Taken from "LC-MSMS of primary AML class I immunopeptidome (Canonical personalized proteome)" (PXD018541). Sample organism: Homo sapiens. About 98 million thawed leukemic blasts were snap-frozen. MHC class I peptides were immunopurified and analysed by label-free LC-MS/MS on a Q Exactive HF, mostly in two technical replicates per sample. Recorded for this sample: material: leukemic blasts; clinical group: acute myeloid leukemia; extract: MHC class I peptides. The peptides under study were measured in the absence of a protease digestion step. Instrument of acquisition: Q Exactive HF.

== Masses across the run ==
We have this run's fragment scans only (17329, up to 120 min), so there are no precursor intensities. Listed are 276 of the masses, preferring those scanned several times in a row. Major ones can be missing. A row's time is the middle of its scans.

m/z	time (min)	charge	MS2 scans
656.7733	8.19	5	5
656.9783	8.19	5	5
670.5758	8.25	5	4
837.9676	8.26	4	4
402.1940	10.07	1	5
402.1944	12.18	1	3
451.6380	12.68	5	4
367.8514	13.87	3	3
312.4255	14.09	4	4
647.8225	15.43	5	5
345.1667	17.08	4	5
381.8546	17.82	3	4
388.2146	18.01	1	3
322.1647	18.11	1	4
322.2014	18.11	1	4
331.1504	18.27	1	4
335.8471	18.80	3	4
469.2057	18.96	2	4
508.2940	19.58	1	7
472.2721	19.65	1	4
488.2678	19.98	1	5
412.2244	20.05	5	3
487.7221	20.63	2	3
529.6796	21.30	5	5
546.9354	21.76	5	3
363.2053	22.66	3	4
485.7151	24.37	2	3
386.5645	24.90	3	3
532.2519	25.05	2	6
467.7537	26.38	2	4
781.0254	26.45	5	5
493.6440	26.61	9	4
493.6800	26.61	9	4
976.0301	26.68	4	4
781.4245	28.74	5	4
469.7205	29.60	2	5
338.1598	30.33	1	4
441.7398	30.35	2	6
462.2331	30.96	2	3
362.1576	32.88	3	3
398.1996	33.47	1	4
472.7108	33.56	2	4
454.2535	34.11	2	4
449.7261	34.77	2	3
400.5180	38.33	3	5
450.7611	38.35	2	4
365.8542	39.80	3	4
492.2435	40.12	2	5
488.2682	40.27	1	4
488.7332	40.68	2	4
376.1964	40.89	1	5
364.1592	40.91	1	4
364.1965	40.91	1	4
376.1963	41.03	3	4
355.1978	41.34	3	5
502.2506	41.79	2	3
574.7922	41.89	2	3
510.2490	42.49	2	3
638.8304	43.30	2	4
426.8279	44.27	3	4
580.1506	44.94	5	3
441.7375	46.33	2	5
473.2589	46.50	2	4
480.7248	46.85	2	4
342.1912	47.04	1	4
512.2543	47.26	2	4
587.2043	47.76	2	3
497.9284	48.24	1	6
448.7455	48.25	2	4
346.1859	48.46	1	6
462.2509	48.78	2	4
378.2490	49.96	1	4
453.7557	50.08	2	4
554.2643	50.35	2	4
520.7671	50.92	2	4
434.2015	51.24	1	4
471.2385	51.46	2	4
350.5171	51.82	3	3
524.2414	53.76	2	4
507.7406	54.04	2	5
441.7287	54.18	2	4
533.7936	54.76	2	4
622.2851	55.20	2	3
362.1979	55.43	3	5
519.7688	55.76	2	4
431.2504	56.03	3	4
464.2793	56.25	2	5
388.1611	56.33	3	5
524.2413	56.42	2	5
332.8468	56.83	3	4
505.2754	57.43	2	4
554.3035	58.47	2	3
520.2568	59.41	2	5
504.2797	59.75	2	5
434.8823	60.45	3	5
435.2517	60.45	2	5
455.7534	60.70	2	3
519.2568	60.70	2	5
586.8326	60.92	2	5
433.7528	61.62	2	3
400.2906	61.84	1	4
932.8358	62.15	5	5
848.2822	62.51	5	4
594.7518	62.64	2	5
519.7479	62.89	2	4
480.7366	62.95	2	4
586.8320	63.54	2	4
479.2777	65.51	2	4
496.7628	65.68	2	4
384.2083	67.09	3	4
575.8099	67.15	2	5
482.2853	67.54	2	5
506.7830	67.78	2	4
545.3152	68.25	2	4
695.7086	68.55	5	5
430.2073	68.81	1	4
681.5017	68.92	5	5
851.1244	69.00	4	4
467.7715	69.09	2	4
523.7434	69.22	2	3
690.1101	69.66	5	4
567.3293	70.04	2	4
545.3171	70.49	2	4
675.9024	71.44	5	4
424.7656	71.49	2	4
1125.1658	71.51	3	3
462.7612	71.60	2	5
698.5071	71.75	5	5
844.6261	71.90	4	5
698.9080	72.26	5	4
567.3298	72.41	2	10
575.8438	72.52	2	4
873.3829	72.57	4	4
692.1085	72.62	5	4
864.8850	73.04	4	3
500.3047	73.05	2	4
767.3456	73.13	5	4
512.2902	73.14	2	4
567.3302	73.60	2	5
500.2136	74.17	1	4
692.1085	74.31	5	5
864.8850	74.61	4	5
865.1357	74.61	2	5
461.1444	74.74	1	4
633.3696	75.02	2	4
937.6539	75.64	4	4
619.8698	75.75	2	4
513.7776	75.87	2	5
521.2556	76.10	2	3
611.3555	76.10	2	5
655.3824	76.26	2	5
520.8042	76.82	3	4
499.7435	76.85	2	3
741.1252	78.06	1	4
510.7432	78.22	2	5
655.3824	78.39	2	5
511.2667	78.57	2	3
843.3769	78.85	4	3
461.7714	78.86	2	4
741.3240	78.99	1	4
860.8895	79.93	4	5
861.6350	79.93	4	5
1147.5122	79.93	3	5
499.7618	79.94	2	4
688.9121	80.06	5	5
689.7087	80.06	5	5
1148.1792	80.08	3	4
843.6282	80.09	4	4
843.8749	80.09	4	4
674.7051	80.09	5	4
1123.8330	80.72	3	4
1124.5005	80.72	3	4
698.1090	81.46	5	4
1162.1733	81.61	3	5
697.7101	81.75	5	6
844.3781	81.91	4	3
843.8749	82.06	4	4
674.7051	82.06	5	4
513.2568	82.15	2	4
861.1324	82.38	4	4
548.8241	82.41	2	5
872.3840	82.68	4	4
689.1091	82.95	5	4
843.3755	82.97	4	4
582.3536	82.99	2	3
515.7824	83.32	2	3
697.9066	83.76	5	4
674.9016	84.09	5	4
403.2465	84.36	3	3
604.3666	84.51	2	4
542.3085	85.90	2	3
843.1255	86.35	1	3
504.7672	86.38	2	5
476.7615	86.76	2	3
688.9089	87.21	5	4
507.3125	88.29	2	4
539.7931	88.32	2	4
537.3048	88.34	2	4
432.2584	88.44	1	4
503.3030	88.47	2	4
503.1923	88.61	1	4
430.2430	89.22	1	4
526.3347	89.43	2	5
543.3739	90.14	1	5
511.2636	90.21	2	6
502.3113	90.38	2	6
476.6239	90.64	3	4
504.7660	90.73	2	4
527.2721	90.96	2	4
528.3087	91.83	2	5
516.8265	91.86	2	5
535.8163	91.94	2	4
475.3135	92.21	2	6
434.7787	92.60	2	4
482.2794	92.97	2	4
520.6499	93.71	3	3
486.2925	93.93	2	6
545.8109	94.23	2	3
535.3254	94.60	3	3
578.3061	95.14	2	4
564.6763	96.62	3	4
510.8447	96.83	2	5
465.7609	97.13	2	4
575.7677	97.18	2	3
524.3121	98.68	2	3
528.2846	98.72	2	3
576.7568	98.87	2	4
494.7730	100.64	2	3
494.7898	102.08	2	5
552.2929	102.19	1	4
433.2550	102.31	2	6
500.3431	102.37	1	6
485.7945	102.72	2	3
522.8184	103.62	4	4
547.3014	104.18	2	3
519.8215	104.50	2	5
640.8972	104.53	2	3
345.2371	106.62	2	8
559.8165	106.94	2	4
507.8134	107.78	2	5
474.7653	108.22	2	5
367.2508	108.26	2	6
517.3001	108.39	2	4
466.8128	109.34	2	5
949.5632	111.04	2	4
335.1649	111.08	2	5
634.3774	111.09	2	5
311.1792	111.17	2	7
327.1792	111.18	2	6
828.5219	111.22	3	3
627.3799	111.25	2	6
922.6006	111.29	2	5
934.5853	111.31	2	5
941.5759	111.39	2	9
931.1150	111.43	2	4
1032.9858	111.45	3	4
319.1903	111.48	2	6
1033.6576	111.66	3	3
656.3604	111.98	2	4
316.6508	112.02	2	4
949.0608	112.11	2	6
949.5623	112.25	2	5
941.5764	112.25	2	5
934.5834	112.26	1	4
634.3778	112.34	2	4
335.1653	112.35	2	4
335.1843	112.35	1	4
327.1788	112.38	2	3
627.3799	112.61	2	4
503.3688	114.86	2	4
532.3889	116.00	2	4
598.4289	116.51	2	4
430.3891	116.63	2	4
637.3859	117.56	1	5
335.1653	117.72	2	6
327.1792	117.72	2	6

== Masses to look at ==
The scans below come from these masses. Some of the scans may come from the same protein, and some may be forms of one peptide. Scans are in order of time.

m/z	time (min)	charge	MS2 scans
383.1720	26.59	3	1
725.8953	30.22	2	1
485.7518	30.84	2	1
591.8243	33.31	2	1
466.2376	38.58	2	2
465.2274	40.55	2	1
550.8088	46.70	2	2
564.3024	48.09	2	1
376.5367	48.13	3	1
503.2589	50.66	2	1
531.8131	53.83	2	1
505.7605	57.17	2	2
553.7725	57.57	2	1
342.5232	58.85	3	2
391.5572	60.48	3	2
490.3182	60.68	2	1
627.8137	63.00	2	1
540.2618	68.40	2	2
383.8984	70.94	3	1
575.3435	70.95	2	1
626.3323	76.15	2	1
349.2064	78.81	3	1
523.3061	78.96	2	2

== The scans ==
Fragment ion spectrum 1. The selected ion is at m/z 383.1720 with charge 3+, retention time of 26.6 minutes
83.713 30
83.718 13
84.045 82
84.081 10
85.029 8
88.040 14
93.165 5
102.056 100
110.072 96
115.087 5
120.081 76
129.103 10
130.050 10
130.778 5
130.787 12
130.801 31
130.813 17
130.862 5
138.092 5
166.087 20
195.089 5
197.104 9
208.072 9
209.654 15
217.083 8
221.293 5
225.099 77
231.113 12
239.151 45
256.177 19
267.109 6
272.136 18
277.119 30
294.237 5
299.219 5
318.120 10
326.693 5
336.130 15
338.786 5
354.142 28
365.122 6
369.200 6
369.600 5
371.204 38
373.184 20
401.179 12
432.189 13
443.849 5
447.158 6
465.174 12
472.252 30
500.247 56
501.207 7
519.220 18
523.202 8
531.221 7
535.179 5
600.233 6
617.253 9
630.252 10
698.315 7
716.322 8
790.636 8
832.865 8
Assignments: 84.045 immonium E-H2O | 88.040 immonium D | 102.056 immonium E | 110.072 immonium H | 120.081 immonium F | 166.087 y(1) | 239.151 b(2)-NH3 | 256.177 b(2) | 277.119 y(2)-H2O | 336.130 internal ESH-H2O | 354.142 internal ESH | 371.204 b(3) | 401.179 internal RDE | 432.189 y(3) | 472.252 a(4) | 500.247 b(4) | 501.207 y(4)-H2O | 519.220 y(4) | 630.252 y(5)-H2O | 698.315 b(6)-H2O | 716.322 b(6)
Sequence: VRDEESHEF
P(correct): 99%
Competing matches: none close

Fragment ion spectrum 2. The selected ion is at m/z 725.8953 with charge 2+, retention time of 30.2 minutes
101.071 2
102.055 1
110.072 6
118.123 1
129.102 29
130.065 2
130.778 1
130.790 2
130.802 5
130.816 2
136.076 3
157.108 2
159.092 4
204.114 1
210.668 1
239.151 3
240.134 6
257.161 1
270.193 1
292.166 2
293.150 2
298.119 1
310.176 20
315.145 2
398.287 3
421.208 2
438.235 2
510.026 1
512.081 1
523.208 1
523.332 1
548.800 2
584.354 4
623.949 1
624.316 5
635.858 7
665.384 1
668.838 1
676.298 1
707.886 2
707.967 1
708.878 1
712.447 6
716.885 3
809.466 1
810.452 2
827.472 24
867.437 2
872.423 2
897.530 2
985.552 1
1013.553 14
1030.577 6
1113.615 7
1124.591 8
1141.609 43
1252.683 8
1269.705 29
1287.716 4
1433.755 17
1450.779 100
Assignments: 101.071 immonium Q | 102.055 immonium E | 136.076 immonium Y | 159.092 immonium W | 257.161 internal QK | 270.193 b(2) | 292.166 y(2)-H2O | 293.150 y(2)-NH3 | 310.176 y(2) | 315.145 internal WQ | 398.287 b(3) | 421.208 y(3)-NH3 | 438.235 y(3) | 584.354 b(5) | 624.316 y(4) | 712.447 b(6) | 716.885 precursor-H2O++ | 809.466 b(7)-H2O | 810.452 b(7)-NH3 | 827.472 b(7) | 867.437 y(6) | 985.552 a(8) | 1013.553 b(8) | 1113.615 a(9) | 1124.591 b(9)-NH3 | 1141.609 b(9) | 1252.683 b(10)-NH3 | 1269.705 b(10) | 1450.779 precursor
Sequence: RIKGEKDWQKY
P(correct): 99%
Competing matches: none close

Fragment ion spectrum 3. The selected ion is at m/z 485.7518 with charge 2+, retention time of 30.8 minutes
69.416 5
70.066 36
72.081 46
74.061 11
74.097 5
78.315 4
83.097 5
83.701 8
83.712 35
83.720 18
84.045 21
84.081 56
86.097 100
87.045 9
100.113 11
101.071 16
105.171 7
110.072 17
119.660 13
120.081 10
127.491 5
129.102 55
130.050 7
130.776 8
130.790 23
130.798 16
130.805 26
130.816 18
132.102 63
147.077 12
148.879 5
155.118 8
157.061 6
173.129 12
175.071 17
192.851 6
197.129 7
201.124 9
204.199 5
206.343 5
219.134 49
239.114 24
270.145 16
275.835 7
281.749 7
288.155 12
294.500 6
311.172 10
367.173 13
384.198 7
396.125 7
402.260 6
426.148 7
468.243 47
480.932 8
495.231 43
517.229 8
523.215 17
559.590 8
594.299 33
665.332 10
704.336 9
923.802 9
Assignments: 72.081 immonium V | 74.061 a(1) | 84.045 immonium Q-NH3 | 86.097 immonium L/I | 101.071 immonium Q | 110.072 immonium H | 132.102 y(1) | 201.124 y(2)-H2O | 219.134 y(2) | 239.114 b(2) | 288.155 y(3)-H2O | 367.173 b(3) | 495.231 b(4) | 594.299 b(5) | 665.332 b(6)
Sequence: THQQVASSL
P(correct): 99%
Competing matches: none close

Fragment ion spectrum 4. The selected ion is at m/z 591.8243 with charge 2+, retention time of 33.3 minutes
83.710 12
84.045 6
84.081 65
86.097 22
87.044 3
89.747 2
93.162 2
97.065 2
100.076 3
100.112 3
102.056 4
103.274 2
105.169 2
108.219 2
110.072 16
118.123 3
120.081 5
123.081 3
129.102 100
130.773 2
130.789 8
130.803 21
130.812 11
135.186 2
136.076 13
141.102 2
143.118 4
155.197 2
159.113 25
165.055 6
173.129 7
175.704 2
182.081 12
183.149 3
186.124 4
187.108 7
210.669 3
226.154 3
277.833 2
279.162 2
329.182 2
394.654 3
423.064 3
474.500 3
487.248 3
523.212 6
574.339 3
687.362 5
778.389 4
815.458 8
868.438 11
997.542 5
Assignments: none
Sequence: unidentified

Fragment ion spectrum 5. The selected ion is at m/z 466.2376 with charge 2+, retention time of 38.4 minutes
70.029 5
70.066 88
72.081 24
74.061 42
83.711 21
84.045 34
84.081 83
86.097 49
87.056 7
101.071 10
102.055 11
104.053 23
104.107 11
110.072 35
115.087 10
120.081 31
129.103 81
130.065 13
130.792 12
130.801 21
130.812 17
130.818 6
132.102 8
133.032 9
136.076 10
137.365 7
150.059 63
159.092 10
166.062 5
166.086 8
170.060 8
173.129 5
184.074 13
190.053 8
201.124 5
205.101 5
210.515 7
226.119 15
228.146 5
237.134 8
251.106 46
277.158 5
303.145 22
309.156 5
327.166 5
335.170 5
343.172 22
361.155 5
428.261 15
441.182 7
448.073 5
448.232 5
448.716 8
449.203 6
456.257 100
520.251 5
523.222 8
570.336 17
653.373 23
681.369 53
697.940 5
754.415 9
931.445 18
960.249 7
Assignments: 70.066 immonium P | 74.061 immonium T | 84.045 immonium Q-NH3 | 86.097 immonium L/I | 101.071 immonium Q | 104.053 immonium M | 150.059 y(1) | 228.146 b(2) | 251.106 y(2) | 277.158 b(5)++ | 309.156 internal PQT-H2O | 327.166 internal PQT | 343.172 b(3) | 361.155 y(3)-H2O | 428.261 a(4) | 456.257 b(4) | 653.373 a(6) | 681.369 b(6)
Sequence: ARDLPQTM
P(correct): 99%
Competing matches: none close

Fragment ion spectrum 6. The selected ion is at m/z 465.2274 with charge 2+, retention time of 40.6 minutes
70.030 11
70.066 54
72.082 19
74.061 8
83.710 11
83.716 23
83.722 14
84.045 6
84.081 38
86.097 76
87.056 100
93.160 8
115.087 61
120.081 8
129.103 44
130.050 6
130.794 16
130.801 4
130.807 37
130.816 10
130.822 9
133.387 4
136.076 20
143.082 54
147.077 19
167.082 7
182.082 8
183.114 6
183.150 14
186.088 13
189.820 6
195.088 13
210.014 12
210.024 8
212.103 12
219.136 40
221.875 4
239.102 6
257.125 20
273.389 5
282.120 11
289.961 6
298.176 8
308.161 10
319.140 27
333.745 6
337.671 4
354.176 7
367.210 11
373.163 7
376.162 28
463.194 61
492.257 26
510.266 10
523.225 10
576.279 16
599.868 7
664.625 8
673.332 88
Assignments: 70.066 immonium P | 86.097 immonium L/I | 87.056 immonium N | 115.087 a(2) | 136.076 immonium Y | 143.082 b(2) | 182.082 y(1) | 186.088 internal AN | 195.088 internal GH | 212.103 internal NP | 257.125 b(3) | 282.120 internal SGH | 298.176 internal PIS | 319.140 y(2) | 354.176 b(4) | 376.162 y(3) | 463.194 y(4) | 492.257 internal PISGH | 576.279 y(5) | 673.332 y(6)
Sequence: AANPISGHY
P(correct): 99%
Competing matches: none close

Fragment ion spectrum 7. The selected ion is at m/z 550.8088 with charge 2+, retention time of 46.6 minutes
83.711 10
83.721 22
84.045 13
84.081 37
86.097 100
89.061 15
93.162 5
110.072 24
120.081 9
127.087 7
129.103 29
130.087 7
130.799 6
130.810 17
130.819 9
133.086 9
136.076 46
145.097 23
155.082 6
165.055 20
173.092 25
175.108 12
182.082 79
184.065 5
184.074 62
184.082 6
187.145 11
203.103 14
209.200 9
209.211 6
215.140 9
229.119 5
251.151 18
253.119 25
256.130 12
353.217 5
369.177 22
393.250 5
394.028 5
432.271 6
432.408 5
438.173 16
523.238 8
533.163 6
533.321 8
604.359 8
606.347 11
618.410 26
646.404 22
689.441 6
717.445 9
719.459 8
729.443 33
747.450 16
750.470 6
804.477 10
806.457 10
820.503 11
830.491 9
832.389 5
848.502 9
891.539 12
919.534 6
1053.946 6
Assignments: 84.081 immonium K-NH3 | 86.097 immonium L/I | 120.081 immonium F | 136.076 immonium Y | 182.082 y(1) | 253.119 y(2) | 432.271 b(3) | 533.321 b(4) | 618.410 a(5) | 646.404 b(5) | 719.459 a(6) | 729.443 b(6)-H2O | 747.450 b(6) | 820.503 a(7) | 830.491 b(7)-H2O | 848.502 b(7) | 891.539 a(8) | 919.534 b(8)
Sequence: RFKTITTAY
P(correct): 99%
Competing matches: none close

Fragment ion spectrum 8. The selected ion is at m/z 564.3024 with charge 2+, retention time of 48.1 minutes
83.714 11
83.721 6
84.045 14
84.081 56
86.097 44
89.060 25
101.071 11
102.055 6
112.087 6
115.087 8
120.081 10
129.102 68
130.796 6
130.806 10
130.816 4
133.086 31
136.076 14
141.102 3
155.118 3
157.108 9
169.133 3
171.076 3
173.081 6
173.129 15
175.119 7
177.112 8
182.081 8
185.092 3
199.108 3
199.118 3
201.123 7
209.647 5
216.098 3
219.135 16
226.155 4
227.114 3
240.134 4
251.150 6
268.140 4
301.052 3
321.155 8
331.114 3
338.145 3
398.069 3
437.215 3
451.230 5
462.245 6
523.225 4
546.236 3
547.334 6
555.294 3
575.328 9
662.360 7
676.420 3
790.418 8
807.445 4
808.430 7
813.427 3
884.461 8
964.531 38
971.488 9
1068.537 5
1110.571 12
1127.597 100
Assignments: 84.045 immonium Q-NH3 | 86.097 immonium L/I | 101.071 immonium Q | 112.087 immonium R-NH3 | 120.081 immonium F | 136.076 immonium Y | 182.081 y(1) | 227.114 b(2)-NH3 | 321.155 y(2)-NH3 | 462.245 b(4) | 547.334 a(5) | 555.294 precursor-H2O++ | 575.328 b(5) | 662.360 b(6) | 790.418 b(7) | 813.427 y(6) | 884.461 y(7) | 971.488 y(8) | 1127.597 precursor
Sequence: RSAFLSQRY
P(correct): 99%
Competing matches: none close

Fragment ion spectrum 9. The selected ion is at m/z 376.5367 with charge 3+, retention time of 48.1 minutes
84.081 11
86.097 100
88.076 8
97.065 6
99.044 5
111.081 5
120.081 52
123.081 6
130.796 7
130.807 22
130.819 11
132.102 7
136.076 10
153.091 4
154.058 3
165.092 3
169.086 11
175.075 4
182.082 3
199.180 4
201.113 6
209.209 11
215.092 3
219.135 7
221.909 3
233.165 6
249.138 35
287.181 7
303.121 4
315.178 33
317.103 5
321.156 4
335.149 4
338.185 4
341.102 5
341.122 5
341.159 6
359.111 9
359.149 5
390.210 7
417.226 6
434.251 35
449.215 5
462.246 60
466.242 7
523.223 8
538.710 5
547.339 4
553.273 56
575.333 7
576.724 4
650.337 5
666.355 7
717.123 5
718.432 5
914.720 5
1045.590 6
Same neutral mass as scan 8, in a different charge state and at about the same time. The peaks in common include that scan's b(4), b(5) and y(1).
Assignments: 86.097 immonium L/I | 120.081 immonium F | 136.076 immonium Y | 182.082 y(1) | 287.181 a(3) | 315.178 b(3) | 321.156 y(2)-NH3 | 338.185 y(2) | 434.251 a(4) | 449.215 y(3)-NH3 | 462.246 b(4) | 466.242 y(3) | 547.339 a(5) | 553.273 y(4) | 575.333 b(5) | 666.355 y(5)
Sequence: RSAFLSQRY
P(correct): 99%
Competing matches: none close

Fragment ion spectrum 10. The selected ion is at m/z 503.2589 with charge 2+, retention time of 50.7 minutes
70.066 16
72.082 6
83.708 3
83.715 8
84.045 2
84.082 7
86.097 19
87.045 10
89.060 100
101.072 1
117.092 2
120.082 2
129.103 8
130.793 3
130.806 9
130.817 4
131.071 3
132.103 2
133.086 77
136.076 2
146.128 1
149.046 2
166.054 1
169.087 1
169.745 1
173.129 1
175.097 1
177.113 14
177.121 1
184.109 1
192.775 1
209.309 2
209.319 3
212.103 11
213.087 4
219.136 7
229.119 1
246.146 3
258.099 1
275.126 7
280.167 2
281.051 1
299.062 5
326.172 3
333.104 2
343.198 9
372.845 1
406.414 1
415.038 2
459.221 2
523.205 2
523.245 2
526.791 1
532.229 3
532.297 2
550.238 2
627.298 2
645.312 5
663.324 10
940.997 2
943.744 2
Assignments: 70.066 immonium P | 86.097 immonium L/I | 132.103 y(1) | 229.119 y(2)-NH3 | 246.146 y(2) | 275.126 b(2) | 326.172 y(3)-NH3 | 343.198 y(3) | 532.229 b(5)-H2O | 550.238 b(5) | 645.312 b(6)-H2O | 663.324 b(6)
Sequence: HHSTSLPNL
P(correct): 99%
Competing matches: none close

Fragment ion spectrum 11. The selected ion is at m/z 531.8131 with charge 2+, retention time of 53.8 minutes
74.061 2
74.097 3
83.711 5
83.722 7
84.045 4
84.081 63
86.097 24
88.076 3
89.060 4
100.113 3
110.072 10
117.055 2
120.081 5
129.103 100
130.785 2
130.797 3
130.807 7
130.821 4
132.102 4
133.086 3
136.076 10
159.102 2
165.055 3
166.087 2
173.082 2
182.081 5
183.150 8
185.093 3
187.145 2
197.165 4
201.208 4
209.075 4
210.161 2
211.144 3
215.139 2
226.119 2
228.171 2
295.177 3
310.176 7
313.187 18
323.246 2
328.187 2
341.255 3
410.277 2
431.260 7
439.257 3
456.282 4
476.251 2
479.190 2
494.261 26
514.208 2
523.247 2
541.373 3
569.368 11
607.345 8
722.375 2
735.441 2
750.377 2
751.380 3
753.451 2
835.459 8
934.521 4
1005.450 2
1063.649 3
Assignments: 84.081 immonium K-NH3 | 86.097 immonium L/I | 136.076 immonium Y | 182.081 y(1) | 210.161 b(2)-H2O | 211.144 b(2)-NH3 | 228.171 b(2) | 295.177 internal PSK-H2O | 310.176 y(2) | 313.187 internal PSK | 323.246 b(3)-H2O | 328.187 internal VLD | 341.255 b(3) | 439.257 b(4)-NH3 | 456.282 b(4) | 476.251 y(4)-H2O | 494.261 y(4) | 541.373 a(5) | 569.368 b(5) | 607.345 y(5) | 722.375 y(6) | 735.441 b(7)-H2O | 753.451 b(7) | 835.459 y(7) | 934.521 y(8)
Sequence: KVLDIPSKY
P(correct): 99%
Competing matches: none close

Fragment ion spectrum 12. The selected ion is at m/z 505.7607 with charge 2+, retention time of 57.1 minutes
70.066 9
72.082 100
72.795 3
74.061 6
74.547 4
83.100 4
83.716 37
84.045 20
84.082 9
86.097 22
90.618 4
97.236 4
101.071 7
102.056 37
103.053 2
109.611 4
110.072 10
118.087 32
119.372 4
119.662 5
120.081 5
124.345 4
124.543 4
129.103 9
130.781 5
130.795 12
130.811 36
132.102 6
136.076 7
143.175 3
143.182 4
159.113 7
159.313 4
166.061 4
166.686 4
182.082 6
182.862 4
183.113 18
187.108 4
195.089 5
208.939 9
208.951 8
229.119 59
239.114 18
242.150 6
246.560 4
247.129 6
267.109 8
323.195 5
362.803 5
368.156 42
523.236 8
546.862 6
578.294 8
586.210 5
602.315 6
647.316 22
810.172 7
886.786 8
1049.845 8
Assignments: 70.066 immonium P | 72.082 immonium V | 74.061 a(1) | 84.045 immonium E-H2O | 86.097 immonium L/I | 102.056 immonium E | 110.072 immonium H | 118.087 y(1) | 159.113 internal SV-CO | 187.108 internal SV | 229.119 y(2)-H2O | 239.114 b(2) | 247.129 y(2) | 267.109 internal HE | 368.156 b(3) | 578.294 b(5) | 647.316 b(6)-H2O
Sequence: THEPISVEV
P(correct): 99%
Competing matches: none close

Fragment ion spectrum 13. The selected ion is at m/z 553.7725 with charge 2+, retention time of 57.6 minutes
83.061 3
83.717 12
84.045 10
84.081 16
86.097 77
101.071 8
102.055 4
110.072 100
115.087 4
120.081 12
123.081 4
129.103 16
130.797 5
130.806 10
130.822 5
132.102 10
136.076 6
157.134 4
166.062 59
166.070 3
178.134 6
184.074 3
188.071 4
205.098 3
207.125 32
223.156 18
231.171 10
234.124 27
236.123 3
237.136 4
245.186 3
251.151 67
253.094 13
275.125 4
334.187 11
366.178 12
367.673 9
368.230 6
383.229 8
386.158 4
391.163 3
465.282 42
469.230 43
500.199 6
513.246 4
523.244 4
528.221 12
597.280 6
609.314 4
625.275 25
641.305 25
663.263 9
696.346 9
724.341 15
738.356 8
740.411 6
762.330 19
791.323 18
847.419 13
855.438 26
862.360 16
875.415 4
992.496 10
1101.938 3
Assignments: 84.045 a(1) | 86.097 immonium L/I | 101.071 immonium Q | 110.072 immonium H | 132.102 y(1) | 136.076 immonium Y | 245.186 y(2) | 386.158 b(3) | 500.199 b(4) | 663.263 b(5) | 791.323 b(6) | 862.360 b(7)
Sequence: [-17.0265]-QHHNYQAIL
P(correct): 99%
Competing matches: none close
Apparently also in the isolation window: IHDFQPHVI (2+, m/z 553.29): 231.171 y(2) | 251.151 b(2) | 366.178 b(3) | 368.230 y(3) | 465.282 y(4) | 513.246 b(4) | 641.305 b(5) | 738.356 b(6) | 740.411 y(6) | 855.438 y(7) | 875.415 b(7) | 992.496 y(8)

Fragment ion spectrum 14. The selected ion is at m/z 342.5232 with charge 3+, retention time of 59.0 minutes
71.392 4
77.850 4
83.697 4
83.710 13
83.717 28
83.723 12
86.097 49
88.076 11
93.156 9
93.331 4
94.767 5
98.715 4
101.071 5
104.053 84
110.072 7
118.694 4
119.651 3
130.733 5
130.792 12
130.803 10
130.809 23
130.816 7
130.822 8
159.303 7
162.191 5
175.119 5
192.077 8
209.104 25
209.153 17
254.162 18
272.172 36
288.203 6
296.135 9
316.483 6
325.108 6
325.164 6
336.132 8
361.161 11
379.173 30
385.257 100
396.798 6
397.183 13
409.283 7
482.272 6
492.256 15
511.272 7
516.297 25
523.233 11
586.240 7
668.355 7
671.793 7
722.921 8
Assignments: 86.097 immonium L/I | 104.053 immonium M | 110.072 immonium H | 209.104 b(2) | 254.162 internal PR | 288.203 y(2) | 296.135 b(3) | 379.173 b(4)-H2O | 385.257 y(3) | 397.183 b(4) | 492.256 b(5)-H2O | 516.297 y(4)
Sequence: AHSTIMPRL
P(correct): 99%
Competing matches: none close

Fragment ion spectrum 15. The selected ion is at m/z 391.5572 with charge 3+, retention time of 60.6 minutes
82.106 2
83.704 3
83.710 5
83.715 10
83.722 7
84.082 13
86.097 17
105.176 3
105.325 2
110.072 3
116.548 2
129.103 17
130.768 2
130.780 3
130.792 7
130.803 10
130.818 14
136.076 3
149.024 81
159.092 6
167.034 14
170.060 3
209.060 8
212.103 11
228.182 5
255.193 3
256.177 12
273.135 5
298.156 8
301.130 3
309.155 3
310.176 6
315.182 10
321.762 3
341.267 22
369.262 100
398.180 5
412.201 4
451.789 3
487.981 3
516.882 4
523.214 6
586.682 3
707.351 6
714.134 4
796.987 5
Assignments: 84.082 immonium K-NH3 | 86.097 immonium L/I | 136.076 immonium Y | 159.092 immonium W | 228.182 a(2) | 256.177 b(2) | 309.155 internal PPN | 310.176 y(2) | 341.267 a(3) | 369.262 b(3) | 398.180 internal PNW | 707.351 y(5)
Sequence: RVLPPNWKY
P(correct): 95%
Competing matches: none close

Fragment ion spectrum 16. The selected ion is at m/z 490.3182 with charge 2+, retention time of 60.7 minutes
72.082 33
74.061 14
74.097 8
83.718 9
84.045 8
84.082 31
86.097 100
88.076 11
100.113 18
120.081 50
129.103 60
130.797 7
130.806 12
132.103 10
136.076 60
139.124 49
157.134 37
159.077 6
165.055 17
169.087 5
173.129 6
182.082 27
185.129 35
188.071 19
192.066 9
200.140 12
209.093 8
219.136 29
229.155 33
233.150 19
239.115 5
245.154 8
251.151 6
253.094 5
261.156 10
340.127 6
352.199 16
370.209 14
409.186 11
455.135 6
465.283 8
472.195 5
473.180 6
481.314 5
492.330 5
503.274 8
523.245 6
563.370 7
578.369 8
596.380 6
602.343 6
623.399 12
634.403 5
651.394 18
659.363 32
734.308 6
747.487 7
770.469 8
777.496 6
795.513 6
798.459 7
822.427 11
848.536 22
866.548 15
Assignments: 74.061 immonium T | 84.082 immonium K-NH3 | 86.097 immonium L/I | 132.103 y(1) | 157.134 a(2) | 185.129 b(2) | 233.150 y(2) | 352.199 y(3)-H2O | 370.209 y(3) | 465.283 y(4)-H2O | 481.314 precursor-H2O++ | 492.330 internal KLIH | 578.369 y(5)-H2O | 596.380 y(5) | 747.487 b(7) | 777.496 y(7)-H2O | 795.513 y(7) | 848.536 b(8) | 866.548 y(8)
Sequence: LAAKLIHTL
P(correct): 99%
Competing matches: none close

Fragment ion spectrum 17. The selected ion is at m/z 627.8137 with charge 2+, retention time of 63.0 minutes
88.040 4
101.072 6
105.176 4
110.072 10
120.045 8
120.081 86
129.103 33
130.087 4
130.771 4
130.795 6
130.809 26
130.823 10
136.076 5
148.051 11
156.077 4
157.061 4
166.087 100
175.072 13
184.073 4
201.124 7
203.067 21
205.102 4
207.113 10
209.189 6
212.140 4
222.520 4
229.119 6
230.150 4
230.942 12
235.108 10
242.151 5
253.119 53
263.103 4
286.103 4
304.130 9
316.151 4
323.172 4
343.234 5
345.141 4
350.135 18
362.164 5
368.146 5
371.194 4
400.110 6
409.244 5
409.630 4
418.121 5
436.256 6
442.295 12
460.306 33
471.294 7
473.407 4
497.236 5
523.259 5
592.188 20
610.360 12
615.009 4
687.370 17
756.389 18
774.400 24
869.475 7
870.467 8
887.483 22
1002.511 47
Assignments: 88.040 immonium D | 101.072 immonium Q | 120.081 immonium F | 166.087 y(1) | 175.072 internal DS-CO | 201.124 internal SI | 203.067 internal DS | 212.140 b(2)-H2O | 229.119 internal ID | 230.150 b(2) | 235.108 y(2)-H2O | 242.151 internal LQ | 253.119 y(2) | 316.151 internal DSI | 343.234 b(3) | 345.141 internal QTD | 350.135 y(3)-H2O | 368.146 y(3) | 471.294 b(4) | 687.370 b(6) | 756.389 b(7)-H2O | 774.400 b(7) | 869.475 b(8)-H2O | 887.483 b(8) | 1002.511 b(9)
Sequence: KTLQTDSIDSF
P(correct): 99%
Competing matches: none close

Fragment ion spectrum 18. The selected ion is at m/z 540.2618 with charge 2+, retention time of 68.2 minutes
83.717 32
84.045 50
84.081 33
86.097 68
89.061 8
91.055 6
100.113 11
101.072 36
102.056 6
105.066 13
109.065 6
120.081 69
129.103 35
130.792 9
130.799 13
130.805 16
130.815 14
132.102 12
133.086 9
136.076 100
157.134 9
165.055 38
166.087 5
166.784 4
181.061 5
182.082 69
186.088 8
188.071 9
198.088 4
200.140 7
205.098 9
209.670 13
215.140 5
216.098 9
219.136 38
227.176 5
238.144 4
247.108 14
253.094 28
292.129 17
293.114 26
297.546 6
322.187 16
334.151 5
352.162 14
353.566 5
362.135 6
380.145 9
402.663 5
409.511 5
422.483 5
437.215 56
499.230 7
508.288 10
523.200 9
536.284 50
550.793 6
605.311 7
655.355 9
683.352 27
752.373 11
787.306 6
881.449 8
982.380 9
Assignments: 84.045 immonium Q-NH3 | 86.097 immonium L/I | 101.072 immonium Q | 120.081 immonium F | 136.076 immonium Y | 157.134 a(2) | 182.082 y(1) | 198.088 internal SQ-H2O | 216.098 internal SQ | 253.094 internal HD | 292.129 y(2)-H2O | 293.114 y(2)-NH3 | 322.187 b(3) | 352.162 internal HDV | 380.145 y(3)-NH3 | 437.215 b(4) | 499.230 internal HDVF | 508.288 a(5) | 536.284 b(5) | 655.355 a(6) | 683.352 b(6) | 752.373 b(7)-H2O
Sequence: AIHDVFSQY
P(correct): 99%
Competing matches: none close

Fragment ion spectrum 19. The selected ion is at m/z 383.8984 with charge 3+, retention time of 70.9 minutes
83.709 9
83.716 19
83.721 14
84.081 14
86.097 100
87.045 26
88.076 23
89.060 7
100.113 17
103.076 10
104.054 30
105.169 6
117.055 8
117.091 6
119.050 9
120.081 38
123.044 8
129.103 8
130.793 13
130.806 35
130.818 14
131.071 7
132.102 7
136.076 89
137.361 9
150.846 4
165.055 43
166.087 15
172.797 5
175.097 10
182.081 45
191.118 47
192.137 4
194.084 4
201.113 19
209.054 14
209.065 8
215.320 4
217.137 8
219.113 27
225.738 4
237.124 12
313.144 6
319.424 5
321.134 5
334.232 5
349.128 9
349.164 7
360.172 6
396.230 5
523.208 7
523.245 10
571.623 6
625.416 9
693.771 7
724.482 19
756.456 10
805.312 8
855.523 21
Assignments: 84.081 immonium K-NH3 | 86.097 immonium L/I | 104.054 immonium M | 120.081 b(2)-H2O++ | 136.076 immonium Y | 182.081 y(1) | 396.230 b(3)-NH3 | 625.416 b(5) | 724.482 b(6) | 855.523 b(7)
Sequence: KQRVIVMLY
P(correct): 98%
Competing matches: none close

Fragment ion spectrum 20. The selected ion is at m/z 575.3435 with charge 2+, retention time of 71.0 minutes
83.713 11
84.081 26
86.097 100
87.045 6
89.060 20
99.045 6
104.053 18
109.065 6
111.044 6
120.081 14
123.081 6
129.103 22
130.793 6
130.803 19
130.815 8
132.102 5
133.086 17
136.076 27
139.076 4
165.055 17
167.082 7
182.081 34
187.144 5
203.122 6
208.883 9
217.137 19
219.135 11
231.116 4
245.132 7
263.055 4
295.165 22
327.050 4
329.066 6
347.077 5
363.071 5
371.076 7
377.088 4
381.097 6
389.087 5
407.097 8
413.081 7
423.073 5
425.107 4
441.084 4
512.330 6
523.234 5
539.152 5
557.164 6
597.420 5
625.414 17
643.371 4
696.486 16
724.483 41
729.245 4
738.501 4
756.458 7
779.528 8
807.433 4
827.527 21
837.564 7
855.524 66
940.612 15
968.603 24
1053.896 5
Same neutral mass as scan 19, at another charge and at about the same time. Recurring here: that scan's b(5), b(6), b(7) and y(1).
Assignments: 84.081 immonium K-NH3 | 86.097 immonium L/I | 104.053 immonium M | 136.076 immonium Y | 182.081 y(1) | 203.122 internal VM-CO | 217.137 internal ML-CO | 231.116 internal VM | 245.132 internal ML | 295.165 y(2) | 512.330 b(4) | 597.420 a(5) | 625.414 b(5) | 696.486 a(6) | 724.483 b(6) | 827.527 a(7) | 855.524 b(7) | 940.612 a(8) | 968.603 b(8)
Sequence: KQRVIVMLY
P(correct): 99%
Competing matches: none close

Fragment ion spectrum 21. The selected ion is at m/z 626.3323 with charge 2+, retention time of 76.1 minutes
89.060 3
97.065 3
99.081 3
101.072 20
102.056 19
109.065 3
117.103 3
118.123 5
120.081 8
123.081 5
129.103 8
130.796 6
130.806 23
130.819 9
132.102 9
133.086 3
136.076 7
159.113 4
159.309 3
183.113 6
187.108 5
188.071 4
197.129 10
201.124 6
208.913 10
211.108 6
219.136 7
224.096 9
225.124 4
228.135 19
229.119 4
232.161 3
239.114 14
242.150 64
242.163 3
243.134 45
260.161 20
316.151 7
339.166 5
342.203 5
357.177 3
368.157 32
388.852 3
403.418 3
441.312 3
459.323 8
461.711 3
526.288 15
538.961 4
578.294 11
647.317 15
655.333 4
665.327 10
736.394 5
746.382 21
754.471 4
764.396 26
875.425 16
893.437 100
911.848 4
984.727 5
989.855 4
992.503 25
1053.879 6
Against scan 12, this peptide measures about 241.14 Da heavier. The peaks in common include scan 12's b(2), b(3) and b(5).
Assignments: 101.072 immonium Q | 102.056 immonium E | 132.102 y(1) | 159.113 internal SV-CO | 183.113 internal IS-H2O | 187.108 internal SV | 201.124 internal IS | 211.108 internal VE-H2O | 228.135 internal VQ | 229.119 internal VE | 239.114 b(2) | 242.150 y(2)-H2O | 243.134 y(2)-NH3 | 260.161 y(2) | 316.151 internal SVE | 339.166 internal EVQ-H2O | 342.203 y(3)-NH3 | 357.177 internal EVQ | 368.157 b(3) | 526.288 internal PISVE | 578.294 b(5) | 647.317 b(6)-H2O | 665.327 b(6) | 746.382 b(7)-H2O | 764.396 b(7) | 875.425 b(8)-H2O | 893.437 b(8) | 992.503 b(9)
Sequence: THEPISVEVQL
P(correct): 99%
Competing matches: none close

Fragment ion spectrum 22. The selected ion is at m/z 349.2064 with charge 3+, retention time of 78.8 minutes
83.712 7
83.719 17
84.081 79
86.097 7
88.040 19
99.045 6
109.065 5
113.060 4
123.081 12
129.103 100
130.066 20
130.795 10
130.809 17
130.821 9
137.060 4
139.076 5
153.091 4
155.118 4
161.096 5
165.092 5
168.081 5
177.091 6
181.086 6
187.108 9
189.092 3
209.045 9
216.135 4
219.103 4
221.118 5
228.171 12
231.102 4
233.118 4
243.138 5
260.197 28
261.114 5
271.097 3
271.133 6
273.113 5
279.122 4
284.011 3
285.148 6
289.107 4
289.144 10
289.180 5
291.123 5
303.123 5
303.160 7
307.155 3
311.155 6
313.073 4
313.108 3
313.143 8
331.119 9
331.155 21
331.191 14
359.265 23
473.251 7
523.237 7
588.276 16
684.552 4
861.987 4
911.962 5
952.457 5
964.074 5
Assignments: 84.081 immonium K-NH3 | 86.097 immonium L/I | 88.040 immonium D | 216.135 b(2) | 260.197 y(2) | 359.265 y(3) | 473.251 b(4) | 588.276 b(5)
Sequence: KSWADVVKL
P(correct): 90%
Competing matches: none close

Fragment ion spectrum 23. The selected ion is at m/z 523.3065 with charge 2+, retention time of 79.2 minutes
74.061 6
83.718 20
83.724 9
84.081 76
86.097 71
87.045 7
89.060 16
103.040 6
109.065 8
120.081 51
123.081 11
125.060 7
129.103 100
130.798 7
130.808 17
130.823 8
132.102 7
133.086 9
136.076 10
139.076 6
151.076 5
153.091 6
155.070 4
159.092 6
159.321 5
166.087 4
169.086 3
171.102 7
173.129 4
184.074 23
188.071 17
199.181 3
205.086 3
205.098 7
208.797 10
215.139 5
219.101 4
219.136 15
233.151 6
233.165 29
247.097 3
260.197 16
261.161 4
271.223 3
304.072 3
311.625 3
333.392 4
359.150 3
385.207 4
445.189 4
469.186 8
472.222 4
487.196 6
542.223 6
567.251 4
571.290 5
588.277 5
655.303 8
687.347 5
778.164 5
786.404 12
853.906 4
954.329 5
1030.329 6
Assignments: 84.081 immonium K-NH3 | 86.097 immonium L/I | 132.102 y(1) | 159.092 immonium W | 260.197 y(2) | 588.277 b(5) | 687.347 b(6)
Sequence: KSWADVVKL
P(correct): 95%
Competing matches: none close

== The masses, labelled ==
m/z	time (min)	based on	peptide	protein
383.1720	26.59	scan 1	VRDEESHEF	MCM6
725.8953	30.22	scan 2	RIKGEKDWQKY	TOP1
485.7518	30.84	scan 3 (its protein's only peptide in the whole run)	THQQVASSL	TSPAN32 (rests on one peptide)
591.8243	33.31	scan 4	unknown	-
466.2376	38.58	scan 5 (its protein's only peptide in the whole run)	ARDLPQTM	PAIP2 (rests on one peptide)
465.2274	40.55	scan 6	AANPISGHY	MCM6
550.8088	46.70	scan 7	RFKTITTAY	RAB13
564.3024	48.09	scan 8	RSAFLSQRY	NUP214
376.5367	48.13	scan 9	RSAFLSQRY	NUP214
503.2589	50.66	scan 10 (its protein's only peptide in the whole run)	HHSTSLPNL	CASP8AP2 (rests on one peptide)
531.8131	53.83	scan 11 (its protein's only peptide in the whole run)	KVLDIPSKY	KDM5A (rests on one peptide)
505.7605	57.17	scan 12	THEPISVEV	SECISBP2L
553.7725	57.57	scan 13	[-17.0265]-QHHNYQAIL	MRTFA
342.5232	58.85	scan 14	AHSTIMPRL	MCM4
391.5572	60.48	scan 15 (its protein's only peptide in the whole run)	RVLPPNWKY	RPS13 (rests on one peptide)
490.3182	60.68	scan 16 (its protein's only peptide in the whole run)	LAAKLIHTL	SRRT (rests on one peptide)
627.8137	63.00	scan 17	KTLQTDSIDSF	RB1
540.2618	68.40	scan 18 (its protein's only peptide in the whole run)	AIHDVFSQY	SETD3 (rests on one peptide)
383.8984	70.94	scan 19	KQRVIVMLY	NIPBL
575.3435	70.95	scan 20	KQRVIVMLY	NIPBL
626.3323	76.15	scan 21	THEPISVEVQL	SECISBP2L
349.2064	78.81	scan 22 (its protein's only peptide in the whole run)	KSWADVVKL	MKI67 (rests on one peptide)
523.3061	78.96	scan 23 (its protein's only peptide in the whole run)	KSWADVVKL	MKI67 (rests on one peptide)

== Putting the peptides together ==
- Scans 1 and 6: 2 peptides of DNA replication licensing factor MCM6 (MCM6, Q14566). These scans cover residues 434-442 and 502-510 of its 821 residues.
- Scans 12 and 21: 2 peptides of Selenocysteine insertion sequence-binding protein 2-like (SECISBP2L, Q93073). These scans cover residues 1003-1013 of its 1101 residues.